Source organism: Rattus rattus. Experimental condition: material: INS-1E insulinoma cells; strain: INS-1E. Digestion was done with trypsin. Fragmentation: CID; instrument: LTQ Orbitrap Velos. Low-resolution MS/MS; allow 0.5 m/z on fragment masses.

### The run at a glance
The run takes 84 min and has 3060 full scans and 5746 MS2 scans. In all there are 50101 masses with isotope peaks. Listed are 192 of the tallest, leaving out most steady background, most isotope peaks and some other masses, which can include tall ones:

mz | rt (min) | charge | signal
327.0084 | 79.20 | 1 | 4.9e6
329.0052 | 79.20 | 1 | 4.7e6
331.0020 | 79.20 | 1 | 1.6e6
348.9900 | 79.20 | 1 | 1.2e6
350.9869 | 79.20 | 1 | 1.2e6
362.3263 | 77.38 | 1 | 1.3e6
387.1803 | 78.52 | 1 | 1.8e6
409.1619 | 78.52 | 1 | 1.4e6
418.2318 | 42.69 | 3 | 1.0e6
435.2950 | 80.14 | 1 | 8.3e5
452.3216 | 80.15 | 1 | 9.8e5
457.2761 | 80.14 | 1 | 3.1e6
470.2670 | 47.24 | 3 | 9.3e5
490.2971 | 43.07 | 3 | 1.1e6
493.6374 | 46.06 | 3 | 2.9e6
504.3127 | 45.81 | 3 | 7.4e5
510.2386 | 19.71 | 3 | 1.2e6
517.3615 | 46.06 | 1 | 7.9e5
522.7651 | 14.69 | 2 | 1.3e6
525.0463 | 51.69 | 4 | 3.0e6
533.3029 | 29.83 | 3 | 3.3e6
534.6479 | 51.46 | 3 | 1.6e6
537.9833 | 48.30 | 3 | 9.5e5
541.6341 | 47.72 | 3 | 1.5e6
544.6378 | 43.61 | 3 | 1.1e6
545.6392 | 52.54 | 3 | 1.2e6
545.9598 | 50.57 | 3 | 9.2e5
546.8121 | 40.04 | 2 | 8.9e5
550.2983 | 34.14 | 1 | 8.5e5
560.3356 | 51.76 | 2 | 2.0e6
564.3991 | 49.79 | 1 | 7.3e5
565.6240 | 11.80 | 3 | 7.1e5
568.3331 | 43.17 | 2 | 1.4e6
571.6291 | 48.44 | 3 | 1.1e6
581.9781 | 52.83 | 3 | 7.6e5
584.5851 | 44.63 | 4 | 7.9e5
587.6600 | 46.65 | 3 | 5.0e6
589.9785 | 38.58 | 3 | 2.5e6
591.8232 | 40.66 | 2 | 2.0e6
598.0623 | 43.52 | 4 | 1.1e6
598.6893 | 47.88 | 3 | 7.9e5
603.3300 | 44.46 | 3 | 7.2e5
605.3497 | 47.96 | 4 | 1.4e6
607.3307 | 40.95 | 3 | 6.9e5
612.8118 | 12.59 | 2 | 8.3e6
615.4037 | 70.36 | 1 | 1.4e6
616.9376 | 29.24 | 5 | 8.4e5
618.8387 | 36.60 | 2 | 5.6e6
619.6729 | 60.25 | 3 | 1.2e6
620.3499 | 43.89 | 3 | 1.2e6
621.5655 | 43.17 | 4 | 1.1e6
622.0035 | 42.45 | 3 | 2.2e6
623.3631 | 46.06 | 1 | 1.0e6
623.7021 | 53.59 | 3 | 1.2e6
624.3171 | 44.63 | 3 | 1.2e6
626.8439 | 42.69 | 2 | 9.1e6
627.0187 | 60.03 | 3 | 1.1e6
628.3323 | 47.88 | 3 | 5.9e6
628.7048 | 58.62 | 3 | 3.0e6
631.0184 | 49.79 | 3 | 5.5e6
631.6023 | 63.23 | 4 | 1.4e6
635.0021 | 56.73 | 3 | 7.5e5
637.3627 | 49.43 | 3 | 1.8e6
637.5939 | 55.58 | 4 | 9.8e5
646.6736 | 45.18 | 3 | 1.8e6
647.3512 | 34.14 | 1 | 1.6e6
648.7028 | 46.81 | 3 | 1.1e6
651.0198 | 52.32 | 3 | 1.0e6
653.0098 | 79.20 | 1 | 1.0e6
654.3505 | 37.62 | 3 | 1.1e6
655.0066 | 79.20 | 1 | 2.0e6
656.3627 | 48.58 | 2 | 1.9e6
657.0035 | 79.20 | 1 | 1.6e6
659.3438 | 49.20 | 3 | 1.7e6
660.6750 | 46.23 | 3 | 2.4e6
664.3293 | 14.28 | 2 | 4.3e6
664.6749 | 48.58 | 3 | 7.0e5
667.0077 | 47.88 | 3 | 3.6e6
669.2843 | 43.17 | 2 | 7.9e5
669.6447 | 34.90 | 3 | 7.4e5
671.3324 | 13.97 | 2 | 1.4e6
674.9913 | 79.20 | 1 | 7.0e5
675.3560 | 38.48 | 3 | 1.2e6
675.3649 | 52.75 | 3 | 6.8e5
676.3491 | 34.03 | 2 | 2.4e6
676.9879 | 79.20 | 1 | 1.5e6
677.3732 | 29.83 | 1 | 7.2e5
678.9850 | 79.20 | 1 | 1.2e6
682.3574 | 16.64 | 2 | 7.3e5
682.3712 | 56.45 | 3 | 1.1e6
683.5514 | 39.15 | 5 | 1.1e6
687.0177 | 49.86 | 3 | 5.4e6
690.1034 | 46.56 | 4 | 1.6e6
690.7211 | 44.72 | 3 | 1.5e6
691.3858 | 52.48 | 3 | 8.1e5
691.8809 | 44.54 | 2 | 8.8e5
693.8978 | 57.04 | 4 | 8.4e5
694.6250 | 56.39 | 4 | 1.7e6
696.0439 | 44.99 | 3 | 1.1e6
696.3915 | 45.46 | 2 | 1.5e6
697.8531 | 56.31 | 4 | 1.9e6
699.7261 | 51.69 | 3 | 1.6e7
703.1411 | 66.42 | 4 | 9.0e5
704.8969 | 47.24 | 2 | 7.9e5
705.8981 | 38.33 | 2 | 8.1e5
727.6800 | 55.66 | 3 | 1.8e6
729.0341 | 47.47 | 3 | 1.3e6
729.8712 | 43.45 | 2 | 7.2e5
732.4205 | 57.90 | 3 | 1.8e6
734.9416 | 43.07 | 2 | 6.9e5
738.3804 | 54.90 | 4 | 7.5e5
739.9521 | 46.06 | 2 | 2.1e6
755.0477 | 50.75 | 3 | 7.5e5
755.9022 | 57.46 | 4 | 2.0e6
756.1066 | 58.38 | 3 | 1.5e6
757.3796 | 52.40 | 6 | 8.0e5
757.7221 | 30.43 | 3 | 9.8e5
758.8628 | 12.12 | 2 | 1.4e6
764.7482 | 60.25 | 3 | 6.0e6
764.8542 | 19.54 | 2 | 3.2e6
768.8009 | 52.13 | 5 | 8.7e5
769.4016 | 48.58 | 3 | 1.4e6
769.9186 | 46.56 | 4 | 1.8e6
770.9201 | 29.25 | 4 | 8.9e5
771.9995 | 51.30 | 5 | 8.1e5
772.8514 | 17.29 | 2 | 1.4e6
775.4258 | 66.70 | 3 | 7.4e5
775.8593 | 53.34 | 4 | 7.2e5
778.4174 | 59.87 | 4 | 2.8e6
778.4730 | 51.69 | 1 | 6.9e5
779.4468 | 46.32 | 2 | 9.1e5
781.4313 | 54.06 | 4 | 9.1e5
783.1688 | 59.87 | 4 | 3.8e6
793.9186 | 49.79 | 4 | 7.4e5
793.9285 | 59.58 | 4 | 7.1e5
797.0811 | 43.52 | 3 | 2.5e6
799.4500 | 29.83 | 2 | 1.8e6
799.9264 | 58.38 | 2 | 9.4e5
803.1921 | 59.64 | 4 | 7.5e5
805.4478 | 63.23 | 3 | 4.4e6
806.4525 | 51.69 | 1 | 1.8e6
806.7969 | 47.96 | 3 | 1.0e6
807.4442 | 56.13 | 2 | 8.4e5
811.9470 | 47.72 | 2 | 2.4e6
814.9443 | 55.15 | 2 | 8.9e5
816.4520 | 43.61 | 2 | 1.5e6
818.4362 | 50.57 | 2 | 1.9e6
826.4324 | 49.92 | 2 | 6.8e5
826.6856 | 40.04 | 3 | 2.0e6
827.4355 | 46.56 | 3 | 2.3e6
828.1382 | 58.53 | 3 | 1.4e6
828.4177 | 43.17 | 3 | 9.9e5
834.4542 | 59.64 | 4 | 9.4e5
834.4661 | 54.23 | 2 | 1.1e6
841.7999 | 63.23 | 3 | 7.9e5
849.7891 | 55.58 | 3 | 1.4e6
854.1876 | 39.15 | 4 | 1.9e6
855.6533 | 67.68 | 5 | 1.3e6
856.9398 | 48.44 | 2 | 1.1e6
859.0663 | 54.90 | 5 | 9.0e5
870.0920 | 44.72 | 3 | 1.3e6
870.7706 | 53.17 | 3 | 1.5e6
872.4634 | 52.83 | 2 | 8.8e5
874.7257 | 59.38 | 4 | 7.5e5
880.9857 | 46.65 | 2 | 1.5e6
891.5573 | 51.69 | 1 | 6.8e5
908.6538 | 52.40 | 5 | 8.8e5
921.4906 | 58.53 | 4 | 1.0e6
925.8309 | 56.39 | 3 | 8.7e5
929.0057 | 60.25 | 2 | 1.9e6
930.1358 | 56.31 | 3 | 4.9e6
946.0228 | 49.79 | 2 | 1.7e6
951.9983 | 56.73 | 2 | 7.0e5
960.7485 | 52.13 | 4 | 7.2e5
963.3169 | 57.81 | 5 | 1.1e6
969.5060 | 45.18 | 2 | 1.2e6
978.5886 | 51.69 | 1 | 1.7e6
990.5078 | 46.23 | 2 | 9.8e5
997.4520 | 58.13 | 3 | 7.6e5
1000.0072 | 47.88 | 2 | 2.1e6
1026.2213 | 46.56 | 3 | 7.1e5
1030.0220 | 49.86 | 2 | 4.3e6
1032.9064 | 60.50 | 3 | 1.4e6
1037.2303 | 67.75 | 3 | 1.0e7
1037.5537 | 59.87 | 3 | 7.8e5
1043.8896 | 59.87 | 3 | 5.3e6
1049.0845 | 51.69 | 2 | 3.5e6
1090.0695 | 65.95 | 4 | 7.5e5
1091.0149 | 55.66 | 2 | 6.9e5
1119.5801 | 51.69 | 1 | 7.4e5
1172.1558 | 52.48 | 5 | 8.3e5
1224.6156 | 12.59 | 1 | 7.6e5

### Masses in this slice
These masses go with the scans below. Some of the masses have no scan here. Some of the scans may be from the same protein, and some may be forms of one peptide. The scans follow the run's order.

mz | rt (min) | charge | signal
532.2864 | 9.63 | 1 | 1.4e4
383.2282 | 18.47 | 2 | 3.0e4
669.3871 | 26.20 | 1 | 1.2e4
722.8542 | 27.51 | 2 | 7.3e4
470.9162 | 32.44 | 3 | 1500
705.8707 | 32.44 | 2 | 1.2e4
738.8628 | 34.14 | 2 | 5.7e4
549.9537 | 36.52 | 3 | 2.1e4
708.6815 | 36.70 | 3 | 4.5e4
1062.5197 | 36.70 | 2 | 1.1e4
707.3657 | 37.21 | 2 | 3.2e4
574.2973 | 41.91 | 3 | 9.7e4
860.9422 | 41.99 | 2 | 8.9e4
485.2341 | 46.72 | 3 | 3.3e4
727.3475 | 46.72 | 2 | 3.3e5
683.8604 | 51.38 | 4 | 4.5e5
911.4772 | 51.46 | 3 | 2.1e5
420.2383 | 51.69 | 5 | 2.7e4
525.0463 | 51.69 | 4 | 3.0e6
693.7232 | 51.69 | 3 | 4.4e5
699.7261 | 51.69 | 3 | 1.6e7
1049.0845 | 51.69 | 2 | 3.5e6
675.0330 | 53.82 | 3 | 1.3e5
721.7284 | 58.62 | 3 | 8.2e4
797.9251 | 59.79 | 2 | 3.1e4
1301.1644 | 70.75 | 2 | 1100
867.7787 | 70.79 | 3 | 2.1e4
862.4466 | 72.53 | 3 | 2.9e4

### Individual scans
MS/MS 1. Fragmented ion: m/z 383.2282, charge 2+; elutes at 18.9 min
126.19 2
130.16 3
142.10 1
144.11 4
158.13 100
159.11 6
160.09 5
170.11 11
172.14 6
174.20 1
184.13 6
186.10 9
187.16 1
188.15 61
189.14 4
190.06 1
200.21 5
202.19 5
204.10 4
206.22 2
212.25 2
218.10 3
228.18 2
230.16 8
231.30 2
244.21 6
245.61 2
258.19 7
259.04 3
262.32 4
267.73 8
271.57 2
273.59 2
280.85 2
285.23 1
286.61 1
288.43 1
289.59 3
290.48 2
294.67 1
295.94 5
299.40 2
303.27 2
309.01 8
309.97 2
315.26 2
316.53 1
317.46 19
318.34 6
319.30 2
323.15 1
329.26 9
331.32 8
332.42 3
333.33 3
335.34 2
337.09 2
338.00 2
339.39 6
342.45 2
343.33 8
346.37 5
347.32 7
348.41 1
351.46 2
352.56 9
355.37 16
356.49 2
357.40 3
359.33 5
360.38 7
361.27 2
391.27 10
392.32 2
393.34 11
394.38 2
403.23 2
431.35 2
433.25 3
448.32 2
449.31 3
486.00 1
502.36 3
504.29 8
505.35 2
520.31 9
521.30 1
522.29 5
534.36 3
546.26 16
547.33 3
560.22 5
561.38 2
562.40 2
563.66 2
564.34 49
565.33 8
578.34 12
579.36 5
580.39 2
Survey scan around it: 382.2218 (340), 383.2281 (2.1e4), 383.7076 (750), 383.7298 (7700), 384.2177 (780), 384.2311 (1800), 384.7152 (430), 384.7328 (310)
Fragment matches: nothing assigned
Matches: no confident match

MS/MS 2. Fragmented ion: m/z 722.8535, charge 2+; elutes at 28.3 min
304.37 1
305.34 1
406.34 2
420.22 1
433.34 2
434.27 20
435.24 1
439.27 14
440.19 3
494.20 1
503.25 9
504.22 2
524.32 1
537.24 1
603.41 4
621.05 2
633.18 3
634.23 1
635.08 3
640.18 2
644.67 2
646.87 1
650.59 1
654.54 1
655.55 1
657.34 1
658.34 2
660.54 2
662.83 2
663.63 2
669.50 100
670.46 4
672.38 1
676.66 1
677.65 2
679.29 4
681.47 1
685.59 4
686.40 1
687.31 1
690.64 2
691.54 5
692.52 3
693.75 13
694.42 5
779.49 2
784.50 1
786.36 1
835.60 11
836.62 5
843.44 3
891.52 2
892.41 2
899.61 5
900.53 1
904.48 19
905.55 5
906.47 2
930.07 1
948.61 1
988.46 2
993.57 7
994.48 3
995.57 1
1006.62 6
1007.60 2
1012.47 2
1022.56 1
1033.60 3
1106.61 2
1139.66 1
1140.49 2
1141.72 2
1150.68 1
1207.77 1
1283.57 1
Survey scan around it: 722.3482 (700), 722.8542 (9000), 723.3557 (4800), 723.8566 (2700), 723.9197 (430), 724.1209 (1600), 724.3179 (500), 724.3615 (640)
Fragment matches: nothing assigned
Matches: not identified

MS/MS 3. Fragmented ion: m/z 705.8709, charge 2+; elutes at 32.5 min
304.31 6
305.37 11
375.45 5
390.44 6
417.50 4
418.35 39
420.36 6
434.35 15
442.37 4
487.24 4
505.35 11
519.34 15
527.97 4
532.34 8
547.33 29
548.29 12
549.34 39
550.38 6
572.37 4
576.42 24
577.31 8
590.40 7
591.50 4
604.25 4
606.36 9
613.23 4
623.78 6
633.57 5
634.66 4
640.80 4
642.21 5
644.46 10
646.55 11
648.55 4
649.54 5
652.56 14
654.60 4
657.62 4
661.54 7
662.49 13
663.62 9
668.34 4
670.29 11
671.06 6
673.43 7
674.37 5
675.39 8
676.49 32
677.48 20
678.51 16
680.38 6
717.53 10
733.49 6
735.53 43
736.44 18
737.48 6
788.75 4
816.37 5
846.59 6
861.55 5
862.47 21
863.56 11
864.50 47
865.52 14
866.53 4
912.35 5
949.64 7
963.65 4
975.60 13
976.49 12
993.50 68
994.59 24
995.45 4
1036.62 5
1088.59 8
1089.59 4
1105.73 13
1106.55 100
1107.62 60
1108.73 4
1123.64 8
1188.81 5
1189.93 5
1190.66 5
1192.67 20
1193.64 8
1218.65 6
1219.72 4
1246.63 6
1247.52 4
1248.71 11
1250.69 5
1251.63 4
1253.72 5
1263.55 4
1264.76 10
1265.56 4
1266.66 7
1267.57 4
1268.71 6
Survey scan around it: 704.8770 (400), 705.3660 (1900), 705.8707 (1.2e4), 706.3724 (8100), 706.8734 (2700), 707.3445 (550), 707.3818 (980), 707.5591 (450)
Fragment matches: y5 549.34; y7 735.53; y8 864.50; y9 993.50; b1 418.35; b2 547.33; b3 676.49; b4 733.49; b5 862.47; b6 949.64; b7 1036.62; b8 1123.64; y5-17 532.34; b9-18 1218.65; a1 390.44; a2 519.34; b2 isotope 548.29; y5 isotope 550.38; y7 isotope 736.44; b5 isotope 863.56; y8 isotope 865.52; y9 isotope 994.59; b9-18 isotope 1219.72
Matches:
  [iTRAQ8plex]-LEEGESSSLR 0.99
Protein: Conserved oligomeric Golgi complex subunit 3 (Cog3, A0ABK0LEZ8, Rattus norvegicus)

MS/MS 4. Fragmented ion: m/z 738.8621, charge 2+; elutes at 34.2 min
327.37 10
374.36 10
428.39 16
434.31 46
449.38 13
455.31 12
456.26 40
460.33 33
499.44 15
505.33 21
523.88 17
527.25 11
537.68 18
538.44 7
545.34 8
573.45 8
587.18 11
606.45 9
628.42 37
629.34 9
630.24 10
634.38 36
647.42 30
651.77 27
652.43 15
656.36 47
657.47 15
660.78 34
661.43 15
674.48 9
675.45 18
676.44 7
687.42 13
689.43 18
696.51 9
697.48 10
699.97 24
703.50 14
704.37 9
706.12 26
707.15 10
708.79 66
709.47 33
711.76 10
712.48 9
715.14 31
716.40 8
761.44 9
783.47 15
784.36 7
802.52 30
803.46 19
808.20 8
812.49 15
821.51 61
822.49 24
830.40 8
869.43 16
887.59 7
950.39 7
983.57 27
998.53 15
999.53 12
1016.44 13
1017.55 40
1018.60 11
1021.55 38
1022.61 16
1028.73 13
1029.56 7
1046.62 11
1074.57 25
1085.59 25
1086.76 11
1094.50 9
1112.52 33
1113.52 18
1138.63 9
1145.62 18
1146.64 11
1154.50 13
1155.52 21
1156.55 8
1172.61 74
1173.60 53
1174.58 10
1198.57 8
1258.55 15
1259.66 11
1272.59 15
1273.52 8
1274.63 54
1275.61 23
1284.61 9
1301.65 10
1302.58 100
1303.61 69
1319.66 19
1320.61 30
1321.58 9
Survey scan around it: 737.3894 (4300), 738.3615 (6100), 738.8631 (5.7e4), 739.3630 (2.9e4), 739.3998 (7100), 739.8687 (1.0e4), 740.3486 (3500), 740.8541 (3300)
Fragment matches: nothing assigned
Matches: unassigned

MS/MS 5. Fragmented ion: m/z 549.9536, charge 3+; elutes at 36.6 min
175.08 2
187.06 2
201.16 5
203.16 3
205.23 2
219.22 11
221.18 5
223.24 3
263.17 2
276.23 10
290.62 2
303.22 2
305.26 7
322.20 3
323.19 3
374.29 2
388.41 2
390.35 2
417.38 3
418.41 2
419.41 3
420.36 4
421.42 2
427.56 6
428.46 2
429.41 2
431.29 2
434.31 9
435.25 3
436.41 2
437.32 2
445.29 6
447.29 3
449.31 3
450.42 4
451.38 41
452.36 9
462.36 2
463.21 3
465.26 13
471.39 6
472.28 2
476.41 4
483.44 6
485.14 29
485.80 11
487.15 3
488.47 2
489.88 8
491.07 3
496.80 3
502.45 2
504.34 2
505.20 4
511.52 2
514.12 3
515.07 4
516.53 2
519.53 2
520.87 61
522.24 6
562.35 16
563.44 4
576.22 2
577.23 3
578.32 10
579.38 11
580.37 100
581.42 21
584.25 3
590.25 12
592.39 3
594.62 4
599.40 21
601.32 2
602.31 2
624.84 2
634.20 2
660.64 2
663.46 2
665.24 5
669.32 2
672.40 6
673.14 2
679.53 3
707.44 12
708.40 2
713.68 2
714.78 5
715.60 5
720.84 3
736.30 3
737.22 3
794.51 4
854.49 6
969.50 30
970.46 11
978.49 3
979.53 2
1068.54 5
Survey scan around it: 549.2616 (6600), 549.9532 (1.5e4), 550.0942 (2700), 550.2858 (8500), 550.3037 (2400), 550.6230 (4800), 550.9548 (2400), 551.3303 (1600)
Fragment matches: y1 451.38; y2 580.37; y3 679.53; y4 794.51; y7^2 592.39; b1 465.26; b2 578.32; b3 707.44; b4 854.49; b5 969.50; b5^2 485.14; b6 1068.54; b7^2 599.40; y1-17 434.31; y2-18 562.35; b7-18^2 590.25; a1 437.32; y1-17 isotope 435.25; y1 isotope 452.36; y2 isotope 581.42; b3 isotope 708.40; b5 isotope 970.46
Matches:
  [iTRAQ8plex]-C[Carbamidomethyl]LEM[Oxidation]DVEK[iTRAQ8plex] 0.99
Protein: Serine/threonine-protein kinase PAK 1 (Pak1, P35465, Rattus norvegicus) (or a close relative)

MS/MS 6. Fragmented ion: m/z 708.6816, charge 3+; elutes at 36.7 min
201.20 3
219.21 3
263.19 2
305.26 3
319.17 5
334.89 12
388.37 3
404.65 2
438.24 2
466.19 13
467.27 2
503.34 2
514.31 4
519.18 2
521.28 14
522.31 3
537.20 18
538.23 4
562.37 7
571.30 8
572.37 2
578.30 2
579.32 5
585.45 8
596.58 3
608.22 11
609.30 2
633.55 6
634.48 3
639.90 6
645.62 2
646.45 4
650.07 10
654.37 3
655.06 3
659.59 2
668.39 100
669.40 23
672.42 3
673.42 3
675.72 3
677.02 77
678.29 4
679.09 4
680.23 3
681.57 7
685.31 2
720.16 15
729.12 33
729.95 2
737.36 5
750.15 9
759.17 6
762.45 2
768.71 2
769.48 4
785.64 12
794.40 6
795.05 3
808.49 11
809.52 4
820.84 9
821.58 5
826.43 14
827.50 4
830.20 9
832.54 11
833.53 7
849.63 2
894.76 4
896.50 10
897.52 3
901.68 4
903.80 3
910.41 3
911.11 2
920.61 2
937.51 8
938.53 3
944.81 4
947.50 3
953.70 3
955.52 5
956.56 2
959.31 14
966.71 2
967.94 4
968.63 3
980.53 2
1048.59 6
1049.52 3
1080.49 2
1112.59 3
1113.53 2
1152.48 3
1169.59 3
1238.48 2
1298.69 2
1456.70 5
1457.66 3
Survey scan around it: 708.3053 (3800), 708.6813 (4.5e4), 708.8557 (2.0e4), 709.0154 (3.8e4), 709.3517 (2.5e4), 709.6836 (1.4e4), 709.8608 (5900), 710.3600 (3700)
Fragment matches: y5 514.31; y6 571.30; y7 668.39; y7^2 334.89; y8 769.48; y9 826.43; y10 955.52; y13^2 794.40; y14^2 830.20; b2 319.17; b3 466.19; b4 537.20; b5 608.22; b6 737.36; b7 1169.59; b8 1298.69; b8^2 650.07; b9^2 678.29; b10 1456.70; b10^2 729.12; y9-18 808.49; y10-18 937.51; y12-18^2 750.15; y13-18^2 785.64; b4-18 519.18; a3 438.24; y16-18^2 or y16-17^2 959.31; b3 isotope 467.27; b4 isotope 538.23; y6 isotope 572.37; b5 isotope 609.30; y7 isotope 669.40; y9-18 isotope 809.52; y9 isotope 827.50; y10-18 isotope 938.53; y10 isotope 956.56; b10 isotope 1457.66
Matches:
  [Acetyl]-M[Oxidation]EFAAEK[iTRAQ8plex]EGTPGGGPQR 0.99
Protein: Box C/D snoRNA protein 1 (Znhit6, F7F2A4, Rattus norvegicus)

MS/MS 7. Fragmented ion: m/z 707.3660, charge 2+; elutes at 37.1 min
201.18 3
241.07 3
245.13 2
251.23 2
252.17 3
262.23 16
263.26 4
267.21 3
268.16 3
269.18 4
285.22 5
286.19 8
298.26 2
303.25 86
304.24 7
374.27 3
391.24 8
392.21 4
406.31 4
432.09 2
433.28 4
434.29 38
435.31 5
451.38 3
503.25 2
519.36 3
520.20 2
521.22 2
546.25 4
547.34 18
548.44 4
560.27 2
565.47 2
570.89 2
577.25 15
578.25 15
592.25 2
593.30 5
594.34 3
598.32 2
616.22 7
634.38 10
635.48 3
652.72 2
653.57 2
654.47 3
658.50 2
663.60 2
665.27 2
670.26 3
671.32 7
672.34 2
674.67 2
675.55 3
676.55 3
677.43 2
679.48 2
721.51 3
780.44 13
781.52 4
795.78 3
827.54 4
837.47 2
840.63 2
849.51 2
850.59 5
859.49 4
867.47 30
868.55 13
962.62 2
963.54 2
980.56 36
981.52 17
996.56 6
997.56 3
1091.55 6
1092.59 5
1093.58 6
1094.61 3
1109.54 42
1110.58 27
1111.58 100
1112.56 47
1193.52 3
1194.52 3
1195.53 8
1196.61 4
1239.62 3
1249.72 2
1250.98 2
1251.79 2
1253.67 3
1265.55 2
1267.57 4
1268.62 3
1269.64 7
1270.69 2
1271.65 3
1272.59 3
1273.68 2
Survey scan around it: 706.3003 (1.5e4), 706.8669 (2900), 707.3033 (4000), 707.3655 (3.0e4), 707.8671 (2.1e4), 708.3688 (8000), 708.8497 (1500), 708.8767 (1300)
Fragment matches: y2 303.25; y4 546.25; y6 780.44; y7 867.47; y8 980.56; b1 434.29; b2 547.34; b3 634.38; b4 721.51; b5 868.55; b6 996.56; b7 1111.58; b8 1239.62; y2-18 285.22; y2-17 286.19; y7-18 849.51; b5-18 850.59; b7-18 1093.58; a1 406.31; a2 519.36; b1 isotope 435.31; b2 isotope 548.44; b3 isotope 635.48; y6 isotope 781.52; y8 isotope 981.52; b6 isotope 997.56; b7 isotope 1112.56
Matches:
  [iTRAQ8plex]-ELSSFQDQR 0.99
Protein: Meiotic nuclear division protein 1 homolog (Mnd1, F1LWN6, Rattus norvegicus)

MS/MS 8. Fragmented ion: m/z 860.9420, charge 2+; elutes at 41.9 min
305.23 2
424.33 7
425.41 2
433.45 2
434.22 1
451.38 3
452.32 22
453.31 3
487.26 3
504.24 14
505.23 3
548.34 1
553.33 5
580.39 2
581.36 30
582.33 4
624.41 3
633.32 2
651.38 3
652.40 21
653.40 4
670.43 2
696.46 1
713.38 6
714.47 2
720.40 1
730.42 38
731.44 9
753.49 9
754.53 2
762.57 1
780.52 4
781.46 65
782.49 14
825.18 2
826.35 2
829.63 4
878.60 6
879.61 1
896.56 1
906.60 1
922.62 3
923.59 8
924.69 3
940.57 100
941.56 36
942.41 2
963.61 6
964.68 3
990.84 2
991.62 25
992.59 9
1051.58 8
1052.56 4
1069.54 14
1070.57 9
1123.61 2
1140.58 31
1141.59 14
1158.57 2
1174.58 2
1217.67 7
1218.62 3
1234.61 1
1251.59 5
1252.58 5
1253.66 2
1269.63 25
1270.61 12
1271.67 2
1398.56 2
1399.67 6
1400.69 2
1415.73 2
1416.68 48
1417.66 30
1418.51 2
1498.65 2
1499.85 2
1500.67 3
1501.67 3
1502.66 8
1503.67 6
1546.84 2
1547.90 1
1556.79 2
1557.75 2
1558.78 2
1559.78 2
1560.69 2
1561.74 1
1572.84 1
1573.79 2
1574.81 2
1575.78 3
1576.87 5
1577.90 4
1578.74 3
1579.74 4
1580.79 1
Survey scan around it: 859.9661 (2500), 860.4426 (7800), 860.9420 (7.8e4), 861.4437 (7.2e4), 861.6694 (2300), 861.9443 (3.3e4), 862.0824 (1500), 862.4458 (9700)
Fragment matches: y4 504.24; y5 633.32; y6 730.42; y8 940.57; y9 1069.54; y10 1140.58; y11 1269.63; b1 452.32; b2 581.36; b3 652.40; b4 781.46; b5 878.60; b6 991.62; b8 1217.67; b11 1546.84; y4-17 487.26; y6-17 713.38; y8-18 922.62; y8-17 923.59; y9-18 1051.58; y10-17 1123.61; y11-18 1251.59; a1 424.33; a2 553.33; a3 624.41; a4 753.49; a6 963.61; b1 isotope 453.31; y4 isotope 505.23; b2 isotope 582.33; b3 isotope 653.40; y6-17 isotope 714.47; y6 isotope 731.44; b4 isotope 782.49; b5 isotope 879.61; y8-17 isotope 924.69; y8 isotope 941.56; b6 isotope 992.59; y10 isotope 1141.59; b8 isotope 1218.62; y11 isotope 1270.61; b11 isotope 1547.90
Matches:
  [iTRAQ8plex]-FEAEPLPENTNR 0.99
Protein: Phosphatidylinositol 4-kinase type 2-alpha (Pi4k2a, Q99M64, Rattus norvegicus)

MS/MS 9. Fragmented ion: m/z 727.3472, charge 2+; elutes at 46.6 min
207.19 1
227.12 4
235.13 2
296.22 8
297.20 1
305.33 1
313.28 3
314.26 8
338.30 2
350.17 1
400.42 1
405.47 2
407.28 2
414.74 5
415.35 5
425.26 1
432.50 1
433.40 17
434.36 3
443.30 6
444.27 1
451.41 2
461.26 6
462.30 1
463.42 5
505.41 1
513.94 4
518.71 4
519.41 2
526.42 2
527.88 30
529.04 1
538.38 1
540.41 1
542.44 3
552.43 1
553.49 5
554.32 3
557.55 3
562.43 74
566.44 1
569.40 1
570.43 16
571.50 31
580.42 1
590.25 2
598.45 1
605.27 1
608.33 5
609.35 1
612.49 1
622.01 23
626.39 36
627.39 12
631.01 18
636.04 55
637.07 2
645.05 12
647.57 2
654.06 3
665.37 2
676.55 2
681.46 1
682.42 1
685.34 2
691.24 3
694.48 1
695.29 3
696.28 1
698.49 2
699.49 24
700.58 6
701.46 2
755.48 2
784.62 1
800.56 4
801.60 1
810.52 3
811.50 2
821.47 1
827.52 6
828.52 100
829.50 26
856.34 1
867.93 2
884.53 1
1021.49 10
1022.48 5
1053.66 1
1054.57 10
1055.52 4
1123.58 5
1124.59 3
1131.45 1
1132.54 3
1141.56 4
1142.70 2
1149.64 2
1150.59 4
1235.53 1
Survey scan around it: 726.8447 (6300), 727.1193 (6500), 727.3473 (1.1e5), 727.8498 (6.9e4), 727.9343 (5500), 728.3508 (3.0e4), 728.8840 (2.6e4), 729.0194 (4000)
Fragment matches: y2 313.28; y5 626.39; y8 1021.49; b1 433.40; b2 570.43; b3 699.49; b4 828.52; b6 1054.57; b6^2 527.88; b7 1141.56; b7^2 571.50; b8^2 645.05; y2-17 296.22; y5-18 608.33; b2-17 553.49; b4-18 810.52; b7-18 1123.58; b7-18^2 562.43; b8-18^2 636.04; a2 542.44; a4 800.56; b1 isotope 434.36; y5-18 isotope 609.35; y5 isotope 627.39; b3 isotope 700.58; b4 isotope 829.50; y8 isotope 1022.48; b6 isotope 1055.52; b7 isotope 1142.70
Matches:
  [iTRAQ8plex]-QHEEPESFF 0.99
Protein: Protein SET (Set, Q63945, Rattus norvegicus)

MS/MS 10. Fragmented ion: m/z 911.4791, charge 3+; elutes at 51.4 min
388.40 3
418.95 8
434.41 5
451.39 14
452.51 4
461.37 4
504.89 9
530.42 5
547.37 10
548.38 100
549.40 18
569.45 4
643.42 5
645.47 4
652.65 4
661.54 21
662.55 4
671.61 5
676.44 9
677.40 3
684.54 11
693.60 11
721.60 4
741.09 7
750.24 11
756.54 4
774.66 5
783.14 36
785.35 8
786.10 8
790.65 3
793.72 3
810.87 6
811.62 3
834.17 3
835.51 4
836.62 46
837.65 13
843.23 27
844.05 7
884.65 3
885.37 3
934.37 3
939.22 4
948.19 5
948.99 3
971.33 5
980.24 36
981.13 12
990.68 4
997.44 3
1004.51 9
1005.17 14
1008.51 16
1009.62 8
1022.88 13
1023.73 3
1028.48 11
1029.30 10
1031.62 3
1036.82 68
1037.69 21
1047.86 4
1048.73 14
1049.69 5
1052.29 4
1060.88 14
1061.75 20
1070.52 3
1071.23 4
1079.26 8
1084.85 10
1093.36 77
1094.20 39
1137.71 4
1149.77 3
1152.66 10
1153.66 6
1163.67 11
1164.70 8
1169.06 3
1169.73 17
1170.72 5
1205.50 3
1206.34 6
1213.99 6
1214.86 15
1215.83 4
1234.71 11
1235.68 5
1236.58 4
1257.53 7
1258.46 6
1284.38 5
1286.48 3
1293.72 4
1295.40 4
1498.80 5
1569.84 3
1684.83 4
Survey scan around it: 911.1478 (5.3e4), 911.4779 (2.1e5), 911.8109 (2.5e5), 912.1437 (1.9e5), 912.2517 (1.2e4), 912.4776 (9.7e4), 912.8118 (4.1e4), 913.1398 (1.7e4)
Fragment matches: y1 451.39; y2 548.38; y3 661.54; y4 774.66; y6 1048.73; y7 1163.67; y8 1234.71; b1 461.37; b3 721.60; b4 836.62; b6 1008.51; b6^2 504.89; b7 1137.71; b7^2 569.45; b10 1498.80; b10^2 750.24; b11 1569.84; b12 1684.83; b12^2 843.23; b14^2 980.24; b15^2 1036.82; b16^2 1093.36; y2-18 530.42; y4-18 756.54; y6-17 1031.62; b6-18 990.68; b9-18^2 684.54; b9^2 or a3 693.60; y1 isotope 452.51; y2 isotope 549.40; y3 isotope 662.55; b4 isotope 837.65; b6 isotope 1009.62; y6 isotope 1049.69; y7 isotope 1164.70; y8 isotope 1235.68
Matches:
  [iTRAQ8plex]-RFLDGDEM[Oxidation]TLADC[Carbamidomethyl]NLLPK[iTRAQ8plex] 0.99
Protein: Chloride intracellular channel protein 4 (Clic4, Q9Z0W7, Rattus norvegicus)

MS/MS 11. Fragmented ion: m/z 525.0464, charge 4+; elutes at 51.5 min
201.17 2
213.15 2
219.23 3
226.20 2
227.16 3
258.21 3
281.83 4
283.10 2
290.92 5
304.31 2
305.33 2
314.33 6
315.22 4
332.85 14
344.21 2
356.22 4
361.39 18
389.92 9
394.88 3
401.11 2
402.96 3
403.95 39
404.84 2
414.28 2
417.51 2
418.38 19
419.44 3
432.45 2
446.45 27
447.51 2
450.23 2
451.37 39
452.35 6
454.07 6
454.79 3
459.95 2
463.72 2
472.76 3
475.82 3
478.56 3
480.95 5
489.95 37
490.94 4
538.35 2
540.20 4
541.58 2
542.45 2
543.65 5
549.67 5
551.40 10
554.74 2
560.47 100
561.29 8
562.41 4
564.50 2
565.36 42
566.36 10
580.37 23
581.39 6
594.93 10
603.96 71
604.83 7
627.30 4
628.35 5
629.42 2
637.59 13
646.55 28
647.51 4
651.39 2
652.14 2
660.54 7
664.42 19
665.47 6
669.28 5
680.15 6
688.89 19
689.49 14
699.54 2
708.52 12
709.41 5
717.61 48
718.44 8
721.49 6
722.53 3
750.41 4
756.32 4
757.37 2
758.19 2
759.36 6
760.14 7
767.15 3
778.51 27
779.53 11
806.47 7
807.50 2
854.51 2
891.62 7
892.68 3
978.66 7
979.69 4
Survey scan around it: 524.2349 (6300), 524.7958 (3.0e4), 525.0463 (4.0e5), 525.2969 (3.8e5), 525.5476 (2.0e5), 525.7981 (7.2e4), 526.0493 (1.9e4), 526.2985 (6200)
Fragment matches: y1 451.37; y2 580.37; y4 806.47; y4^2 403.95; y7^2 560.47; y8^2 603.96; y9^2 660.54; y10^2 688.89; y11^2 717.61; b1 418.38; b2 565.36; b3 664.42; b3^2 332.85; b4 721.49; b4^2 361.39; b5 778.51; b5^2 389.92; b6 891.62; b6^2 446.45; b7 978.66; b7^2 489.95; b10^2 646.55; y7-18^2 551.40; y8-18^2 594.93; y11-18^2 708.52; b10-18^2 637.59; b1 isotope 419.44; y1 isotope 452.35; b2 isotope 566.36; y2 isotope 581.39; b3 isotope 665.47; b4 isotope 722.53; b5 isotope 779.53; y4 isotope 807.50; b6 isotope 892.68; b7 isotope 979.69
Matches:
  [iTRAQ8plex]-IFVGGLSPDTPEEK[iTRAQ8plex] 0.99
Protein: Heterogeneous nuclear ribonucleoprotein D0 (Hnrnpd, Q9JJ54, Rattus norvegicus)

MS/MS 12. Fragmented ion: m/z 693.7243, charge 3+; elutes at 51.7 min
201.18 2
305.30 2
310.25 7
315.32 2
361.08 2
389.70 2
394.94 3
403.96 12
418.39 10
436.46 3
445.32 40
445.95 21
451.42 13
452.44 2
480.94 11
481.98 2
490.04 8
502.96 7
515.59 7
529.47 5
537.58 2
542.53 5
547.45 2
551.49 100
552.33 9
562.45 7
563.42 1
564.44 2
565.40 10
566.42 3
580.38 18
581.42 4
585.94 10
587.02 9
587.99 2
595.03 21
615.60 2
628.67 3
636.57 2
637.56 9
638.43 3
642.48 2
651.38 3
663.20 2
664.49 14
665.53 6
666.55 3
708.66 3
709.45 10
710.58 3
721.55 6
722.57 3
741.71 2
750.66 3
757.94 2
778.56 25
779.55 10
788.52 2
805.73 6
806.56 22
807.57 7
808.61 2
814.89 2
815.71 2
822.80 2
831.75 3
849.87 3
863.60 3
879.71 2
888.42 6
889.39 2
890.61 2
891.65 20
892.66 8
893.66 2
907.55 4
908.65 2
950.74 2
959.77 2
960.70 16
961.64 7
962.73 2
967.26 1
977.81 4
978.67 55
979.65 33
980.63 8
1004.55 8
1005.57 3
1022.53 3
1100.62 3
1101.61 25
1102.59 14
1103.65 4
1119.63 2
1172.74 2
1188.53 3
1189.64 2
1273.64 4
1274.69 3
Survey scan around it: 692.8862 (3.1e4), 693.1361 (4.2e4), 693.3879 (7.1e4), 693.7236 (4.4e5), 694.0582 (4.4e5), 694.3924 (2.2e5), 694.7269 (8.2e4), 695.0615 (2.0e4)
Relative to scan 11, this peptide measures about 18.01 Da lighter. Recurring here: scan 11's b5, b6, b7, b7^2, y1, y2, y4 and y4^2. Moved by the same mass, divided by the ion's charge: scan 11's b10^2 to 637.56, y7^2 to 551.49, y8^2 to 595.03, y9^2 to 651.38, y11^2 to 708.66.
Fragment matches: y1 451.42; y2 580.38; y3 709.45; y4 806.56; y4^2 403.96; y5 907.55; y6 1004.55; y6^2 502.96; y7 1101.61; y7^2 551.49; y8^2 595.03; y9^2 651.38; y11^2 708.66; y13^2 831.75; b1 418.39; b2 565.40; b3 664.49; b4 721.55; b5 778.56; b6 891.65; b7 978.67; b7^2 490.04; b9 1172.74; b10^2 637.56; y2-18 562.45; y8-18^2 585.94; b7-18 960.70; b7-18^2 480.94; a6 863.60; y1 isotope 452.44; y2-18 isotope 563.42; b2 isotope 566.42; y2 isotope 581.42; b3 isotope 665.53; y3 isotope 710.58; b4 isotope 722.57; b5 isotope 779.55; y4 isotope 807.57; b6 isotope 892.66; y5 isotope 908.65; b7-18 isotope 961.64; b7 isotope 979.65; y6 isotope 1005.57; y7 isotope 1102.59
Matches:
  [iTRAQ8plex]-IFVGGLSPD[Dehydrated]TPEEK[iTRAQ8plex] 0.65
  [iTRAQ8plex]-IFVGGLSPDT[Dehydrated]PEEK[iTRAQ8plex] 0.10
  other 0.25
Protein: Heterogeneous nuclear ribonucleoprotein D0 (Hnrnpd, Q9JJ54, Rattus norvegicus), if the peptide is right

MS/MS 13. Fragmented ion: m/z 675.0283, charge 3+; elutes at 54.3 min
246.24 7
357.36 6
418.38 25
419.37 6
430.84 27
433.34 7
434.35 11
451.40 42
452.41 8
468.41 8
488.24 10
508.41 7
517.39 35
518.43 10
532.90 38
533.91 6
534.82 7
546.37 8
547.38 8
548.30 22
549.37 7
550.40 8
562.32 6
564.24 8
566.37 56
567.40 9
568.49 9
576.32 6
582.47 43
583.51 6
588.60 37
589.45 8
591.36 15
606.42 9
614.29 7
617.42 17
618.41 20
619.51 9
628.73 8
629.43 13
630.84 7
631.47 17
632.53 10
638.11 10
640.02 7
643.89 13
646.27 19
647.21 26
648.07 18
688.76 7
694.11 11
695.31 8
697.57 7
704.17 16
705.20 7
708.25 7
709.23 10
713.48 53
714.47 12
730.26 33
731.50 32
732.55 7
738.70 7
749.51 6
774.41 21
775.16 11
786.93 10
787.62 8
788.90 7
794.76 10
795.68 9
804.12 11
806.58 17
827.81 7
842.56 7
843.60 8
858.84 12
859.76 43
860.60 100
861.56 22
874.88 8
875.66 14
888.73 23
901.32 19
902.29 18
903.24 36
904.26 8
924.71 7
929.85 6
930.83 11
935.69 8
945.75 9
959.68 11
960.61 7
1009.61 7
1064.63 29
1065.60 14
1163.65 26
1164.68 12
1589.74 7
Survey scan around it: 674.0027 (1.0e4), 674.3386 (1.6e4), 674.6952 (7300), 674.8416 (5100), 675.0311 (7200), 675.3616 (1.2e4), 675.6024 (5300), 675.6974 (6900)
Fragment matches: y1 451.40; y2 566.37; y3 713.48; y3^2 357.36; y4 860.60; y4^2 430.84; y5 959.68; b1 418.38; b2 517.39; b3 588.60; b5 806.58; b6 935.69; b6^2 468.41; b7 1064.63; b7^2 532.90; b8 1163.65; b8^2 582.47; b11^2 786.93; y1-18 433.34; y1-17 434.35; y4-18 842.56; a4 631.47; b1 isotope 419.37; y1 isotope 452.41; b2 isotope 518.43; y2 isotope 567.40; b3 isotope 589.45; y3 isotope 714.47; y4 isotope 861.56; y5 isotope 960.61; b7 isotope 1065.60; b8 isotope 1164.68
Matches:
  [iTRAQ8plex]-LVAAM[Oxidation]EEVFM[Oxidation]DK[iTRAQ8plex] 0.99
Protein: Deubiquitinating protein VCPIP1 (Vcpip1, Q8CF97, Rattus norvegicus)

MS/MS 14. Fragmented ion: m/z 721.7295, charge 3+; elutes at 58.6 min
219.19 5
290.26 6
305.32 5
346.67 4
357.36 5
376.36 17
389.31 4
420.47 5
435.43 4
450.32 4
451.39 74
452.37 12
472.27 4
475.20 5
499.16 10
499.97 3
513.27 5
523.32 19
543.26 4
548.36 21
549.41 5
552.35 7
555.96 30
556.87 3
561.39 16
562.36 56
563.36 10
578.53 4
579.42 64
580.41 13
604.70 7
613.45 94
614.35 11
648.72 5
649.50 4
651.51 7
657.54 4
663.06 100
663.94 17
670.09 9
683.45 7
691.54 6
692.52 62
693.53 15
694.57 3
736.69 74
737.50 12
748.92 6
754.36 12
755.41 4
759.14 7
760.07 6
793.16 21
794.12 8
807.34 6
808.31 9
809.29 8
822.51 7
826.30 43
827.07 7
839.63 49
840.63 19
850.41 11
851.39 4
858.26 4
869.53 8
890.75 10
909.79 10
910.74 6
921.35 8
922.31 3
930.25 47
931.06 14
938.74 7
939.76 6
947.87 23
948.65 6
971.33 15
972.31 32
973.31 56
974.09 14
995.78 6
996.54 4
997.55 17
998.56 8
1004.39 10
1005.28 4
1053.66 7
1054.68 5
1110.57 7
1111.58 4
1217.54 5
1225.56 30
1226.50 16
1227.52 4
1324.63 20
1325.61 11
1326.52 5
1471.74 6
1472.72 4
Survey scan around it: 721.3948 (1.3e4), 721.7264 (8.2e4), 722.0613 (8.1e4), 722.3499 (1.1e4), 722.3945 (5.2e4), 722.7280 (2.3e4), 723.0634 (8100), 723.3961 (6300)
Fragment matches: y1 451.39; y2 579.42; y2^2 290.26; y3 692.52; y4 839.63; y4^2 420.47; y5 938.74; y6 1053.66; b1 376.36; b2 523.32; b3 683.45; b4 754.36; b5 869.53; b6 997.55; b6^2 499.16; b7 1110.57; b7^2 555.96; b8 1225.56; b8^2 613.45; b9 1324.63; b9^2 663.06; b10 1471.74; b10^2 736.69; b11^2 793.16; y2-18 561.39; y2-17 562.36; y4-17 822.51; y1 isotope 452.37; y2-17 isotope 563.36; y2 isotope 580.41; y3 isotope 693.53; b4 isotope 755.41; y4 isotope 840.63; y5 isotope 939.76; b6 isotope 998.56; y6 isotope 1054.68; b7 isotope 1111.58; b8 isotope 1226.50; b9 isotope 1325.61; b10 isotope 1472.72
Matches:
  [iTRAQ8plex]-AFC[Carbamidomethyl]ADQLDVFLQK[iTRAQ8plex] 0.99
Protein: RNA binding motif protein 27 (Rbm27, A0ABK0L4J7, Rattus norvegicus)

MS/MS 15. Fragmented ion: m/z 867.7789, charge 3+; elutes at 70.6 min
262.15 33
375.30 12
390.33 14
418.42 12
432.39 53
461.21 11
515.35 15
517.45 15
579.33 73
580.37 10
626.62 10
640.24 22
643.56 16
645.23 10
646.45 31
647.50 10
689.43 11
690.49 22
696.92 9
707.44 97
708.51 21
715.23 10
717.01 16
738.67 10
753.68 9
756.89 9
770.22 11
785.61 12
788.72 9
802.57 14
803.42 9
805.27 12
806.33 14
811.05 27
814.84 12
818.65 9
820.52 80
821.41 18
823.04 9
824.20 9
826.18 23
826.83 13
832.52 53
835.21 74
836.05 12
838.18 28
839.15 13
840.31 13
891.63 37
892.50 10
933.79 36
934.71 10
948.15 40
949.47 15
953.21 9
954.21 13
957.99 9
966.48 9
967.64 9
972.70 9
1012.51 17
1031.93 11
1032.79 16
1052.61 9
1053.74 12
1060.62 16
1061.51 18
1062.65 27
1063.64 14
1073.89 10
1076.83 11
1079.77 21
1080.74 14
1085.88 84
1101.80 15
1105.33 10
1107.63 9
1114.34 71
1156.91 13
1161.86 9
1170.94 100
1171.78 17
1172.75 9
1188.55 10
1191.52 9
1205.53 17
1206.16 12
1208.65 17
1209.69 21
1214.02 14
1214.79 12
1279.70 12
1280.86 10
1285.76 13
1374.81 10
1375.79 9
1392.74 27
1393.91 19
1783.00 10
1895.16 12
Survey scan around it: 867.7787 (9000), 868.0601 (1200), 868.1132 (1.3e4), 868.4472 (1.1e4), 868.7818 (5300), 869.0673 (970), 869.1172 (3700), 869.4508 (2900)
Fragment matches: y2 262.15; y3 375.30; y4 432.39; y5 579.33; y6 707.44; y7 820.52; y8 933.79; y9 1062.65; y14^2 826.83; b1 418.42; b2 517.45; b3 646.45; b12^2 835.21; b13^2 891.63; b14 1895.16; b14^2 948.15; b16^2 1085.88; b17^2 1114.34; b18^2 1170.94; y10-17 1208.65; y12-17 1392.74; b16-18^2 1076.83; b17-18^2 1105.33; b18-18^2 1161.86; a1 390.33; y5 isotope 580.37; b3 isotope 647.50; y6 isotope 708.51; y7 isotope 821.41; y8 isotope 934.71; y12-17 isotope 1393.91
Matches:
  [iTRAQ8plex]-LVEC[Carbamidomethyl]GSLEALM[Dioxidation]ELLQM[Oxidation]GLSR 0.90
Protein: Kinesin-like protein (Kif12, G3V6Y3, Rattus norvegicus)

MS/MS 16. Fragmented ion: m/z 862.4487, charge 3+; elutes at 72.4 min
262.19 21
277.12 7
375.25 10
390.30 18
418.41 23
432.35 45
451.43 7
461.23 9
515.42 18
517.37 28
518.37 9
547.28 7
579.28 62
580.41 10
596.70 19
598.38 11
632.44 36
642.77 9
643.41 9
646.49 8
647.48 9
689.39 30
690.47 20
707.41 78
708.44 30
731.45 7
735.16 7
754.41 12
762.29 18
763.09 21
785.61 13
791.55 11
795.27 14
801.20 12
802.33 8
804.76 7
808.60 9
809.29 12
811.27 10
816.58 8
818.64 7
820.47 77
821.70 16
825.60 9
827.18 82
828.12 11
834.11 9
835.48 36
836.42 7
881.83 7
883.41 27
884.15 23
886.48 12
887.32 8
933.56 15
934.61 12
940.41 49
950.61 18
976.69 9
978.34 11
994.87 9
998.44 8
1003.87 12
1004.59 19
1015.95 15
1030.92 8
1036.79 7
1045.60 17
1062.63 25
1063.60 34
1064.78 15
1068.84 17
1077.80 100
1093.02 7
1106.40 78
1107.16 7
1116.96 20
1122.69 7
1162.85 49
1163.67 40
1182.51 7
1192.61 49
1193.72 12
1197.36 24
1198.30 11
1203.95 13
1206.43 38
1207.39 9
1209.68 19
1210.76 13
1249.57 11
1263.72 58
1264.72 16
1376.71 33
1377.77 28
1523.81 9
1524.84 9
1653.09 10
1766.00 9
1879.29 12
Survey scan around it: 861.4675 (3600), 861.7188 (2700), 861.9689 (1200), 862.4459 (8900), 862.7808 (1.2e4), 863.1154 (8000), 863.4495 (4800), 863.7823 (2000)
Against scan 15, the neutral mass is about 15.99 Da lighter. The peaks in common include that scan's y2, y3, y4, y5, y6, y7, y8 and y9. Shifted by that mass, divided by the ion's charge: that scan's b12^2 to 827.18, b13^2 to 883.41, b14^2 to 940.41, b16^2 to 1077.80, b17^2 to 1106.40.
Fragment matches: y2 262.19; y3 375.25; y4 432.35; y5 579.28; y6 707.41; y7 820.47; y8 933.56; y9 1062.63; y10 1209.68; y14^2 818.64; b1 418.41; b2 517.37; b3 646.49; b6 950.61; b7 1063.60; b8 1192.61; b9 1263.72; b9^2 632.44; b10 1376.71; b11 1523.81; b12^2 827.18; b13 1766.00; b13^2 883.41; b14^2 940.41; b16^2 1077.80; b17^2 1106.40; b18^2 1162.85; b19^2 1206.43; b19-18^2 1197.36; a1 390.30; a5 835.48; b11^2 or y13^2 762.29; b7-18 or y9-17 1045.60; b2 isotope 518.37; y5 isotope 580.41; y6 isotope 708.44; b7 isotope 1064.78; b8 isotope 1193.72; y10 isotope 1210.76; b9 isotope 1264.72; b10 isotope 1377.77; b11 isotope 1524.84
Matches:
  [iTRAQ8plex]-LVEC[Carbamidomethyl]GSLEALM[Oxidation]ELLQM[Oxidation]GLSR 0.99
Protein: Kinesin-like protein (Kif12, G3V6Y3, Rattus norvegicus)

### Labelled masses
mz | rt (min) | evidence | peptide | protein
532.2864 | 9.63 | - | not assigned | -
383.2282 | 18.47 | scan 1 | not assigned | -
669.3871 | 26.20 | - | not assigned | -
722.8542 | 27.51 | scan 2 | not assigned | -
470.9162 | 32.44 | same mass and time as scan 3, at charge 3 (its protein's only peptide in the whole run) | [iTRAQ8plex]-LEEGESSSLR | Cog3 (rests on one peptide)
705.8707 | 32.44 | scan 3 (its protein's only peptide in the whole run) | [iTRAQ8plex]-LEEGESSSLR | Cog3 (rests on one peptide)
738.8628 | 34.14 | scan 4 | not assigned | -
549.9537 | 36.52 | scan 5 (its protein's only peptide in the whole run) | [iTRAQ8plex]-C[Carbamidomethyl]LEM[Oxidation]DVEK[iTRAQ8plex] | Pak1 (or a close relative) (rests on one peptide)
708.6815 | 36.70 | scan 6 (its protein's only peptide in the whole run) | [Acetyl]-M[Oxidation]EFAAEK[iTRAQ8plex]EGTPGGGPQR | Znhit6 (rests on one peptide)
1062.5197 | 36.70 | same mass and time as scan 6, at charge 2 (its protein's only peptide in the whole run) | [Acetyl]-M[Oxidation]EFAAEK[iTRAQ8plex]EGTPGGGPQR | Znhit6 (rests on one peptide)
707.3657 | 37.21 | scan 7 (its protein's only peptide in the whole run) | [iTRAQ8plex]-ELSSFQDQR | Mnd1 (rests on one peptide)
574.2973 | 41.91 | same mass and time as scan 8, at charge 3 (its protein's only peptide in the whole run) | [iTRAQ8plex]-FEAEPLPENTNR | Pi4k2a (rests on one peptide)
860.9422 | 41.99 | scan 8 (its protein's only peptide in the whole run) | [iTRAQ8plex]-FEAEPLPENTNR | Pi4k2a (rests on one peptide)
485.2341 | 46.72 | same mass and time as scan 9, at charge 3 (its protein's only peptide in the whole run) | [iTRAQ8plex]-QHEEPESFF | Set (rests on one peptide)
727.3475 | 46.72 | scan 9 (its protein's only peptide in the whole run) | [iTRAQ8plex]-QHEEPESFF | Set (rests on one peptide)
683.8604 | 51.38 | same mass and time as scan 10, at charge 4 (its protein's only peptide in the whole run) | [iTRAQ8plex]-RFLDGDEM[Oxidation]TLADC[Carbamidomethyl]NLLPK[iTRAQ8plex] | Clic4 (rests on one peptide)
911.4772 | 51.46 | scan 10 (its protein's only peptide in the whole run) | [iTRAQ8plex]-RFLDGDEM[Oxidation]TLADC[Carbamidomethyl]NLLPK[iTRAQ8plex] | Clic4 (rests on one peptide)
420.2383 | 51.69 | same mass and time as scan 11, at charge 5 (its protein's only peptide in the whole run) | [iTRAQ8plex]-IFVGGLSPDTPEEK[iTRAQ8plex] | Hnrnpd (rests on one peptide)
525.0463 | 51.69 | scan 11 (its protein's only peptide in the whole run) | [iTRAQ8plex]-IFVGGLSPDTPEEK[iTRAQ8plex] | Hnrnpd (rests on one peptide)
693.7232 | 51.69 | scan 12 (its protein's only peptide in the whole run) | [iTRAQ8plex]-IFVGGLSPD[Dehydrated]TPEEK[iTRAQ8plex] (uncertain) | Hnrnpd, if the peptide is right (rests on one peptide)
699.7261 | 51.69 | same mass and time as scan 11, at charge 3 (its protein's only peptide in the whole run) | [iTRAQ8plex]-IFVGGLSPDTPEEK[iTRAQ8plex] | Hnrnpd (rests on one peptide)
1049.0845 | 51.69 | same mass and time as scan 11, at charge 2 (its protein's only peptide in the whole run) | [iTRAQ8plex]-IFVGGLSPDTPEEK[iTRAQ8plex] | Hnrnpd (rests on one peptide)
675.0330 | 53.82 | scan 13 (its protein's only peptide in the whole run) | [iTRAQ8plex]-LVAAM[Oxidation]EEVFM[Oxidation]DK[iTRAQ8plex] | Vcpip1 (rests on one peptide)
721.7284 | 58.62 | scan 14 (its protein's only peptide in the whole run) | [iTRAQ8plex]-AFC[Carbamidomethyl]ADQLDVFLQK[iTRAQ8plex] | Rbm27 (rests on one peptide)
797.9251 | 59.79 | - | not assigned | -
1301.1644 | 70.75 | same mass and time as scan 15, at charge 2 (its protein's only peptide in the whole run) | [iTRAQ8plex]-LVEC[Carbamidomethyl]GSLEALM[Dioxidation]ELLQM[Oxidation]GLSR | Kif12 (rests on one peptide)
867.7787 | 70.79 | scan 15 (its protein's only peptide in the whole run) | [iTRAQ8plex]-LVEC[Carbamidomethyl]GSLEALM[Dioxidation]ELLQM[Oxidation]GLSR | Kif12 (rests on one peptide)
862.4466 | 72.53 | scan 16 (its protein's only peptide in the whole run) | [iTRAQ8plex]-LVEC[Carbamidomethyl]GSLEALM[Oxidation]ELLQM[Oxidation]GLSR | Kif12 (rests on one peptide)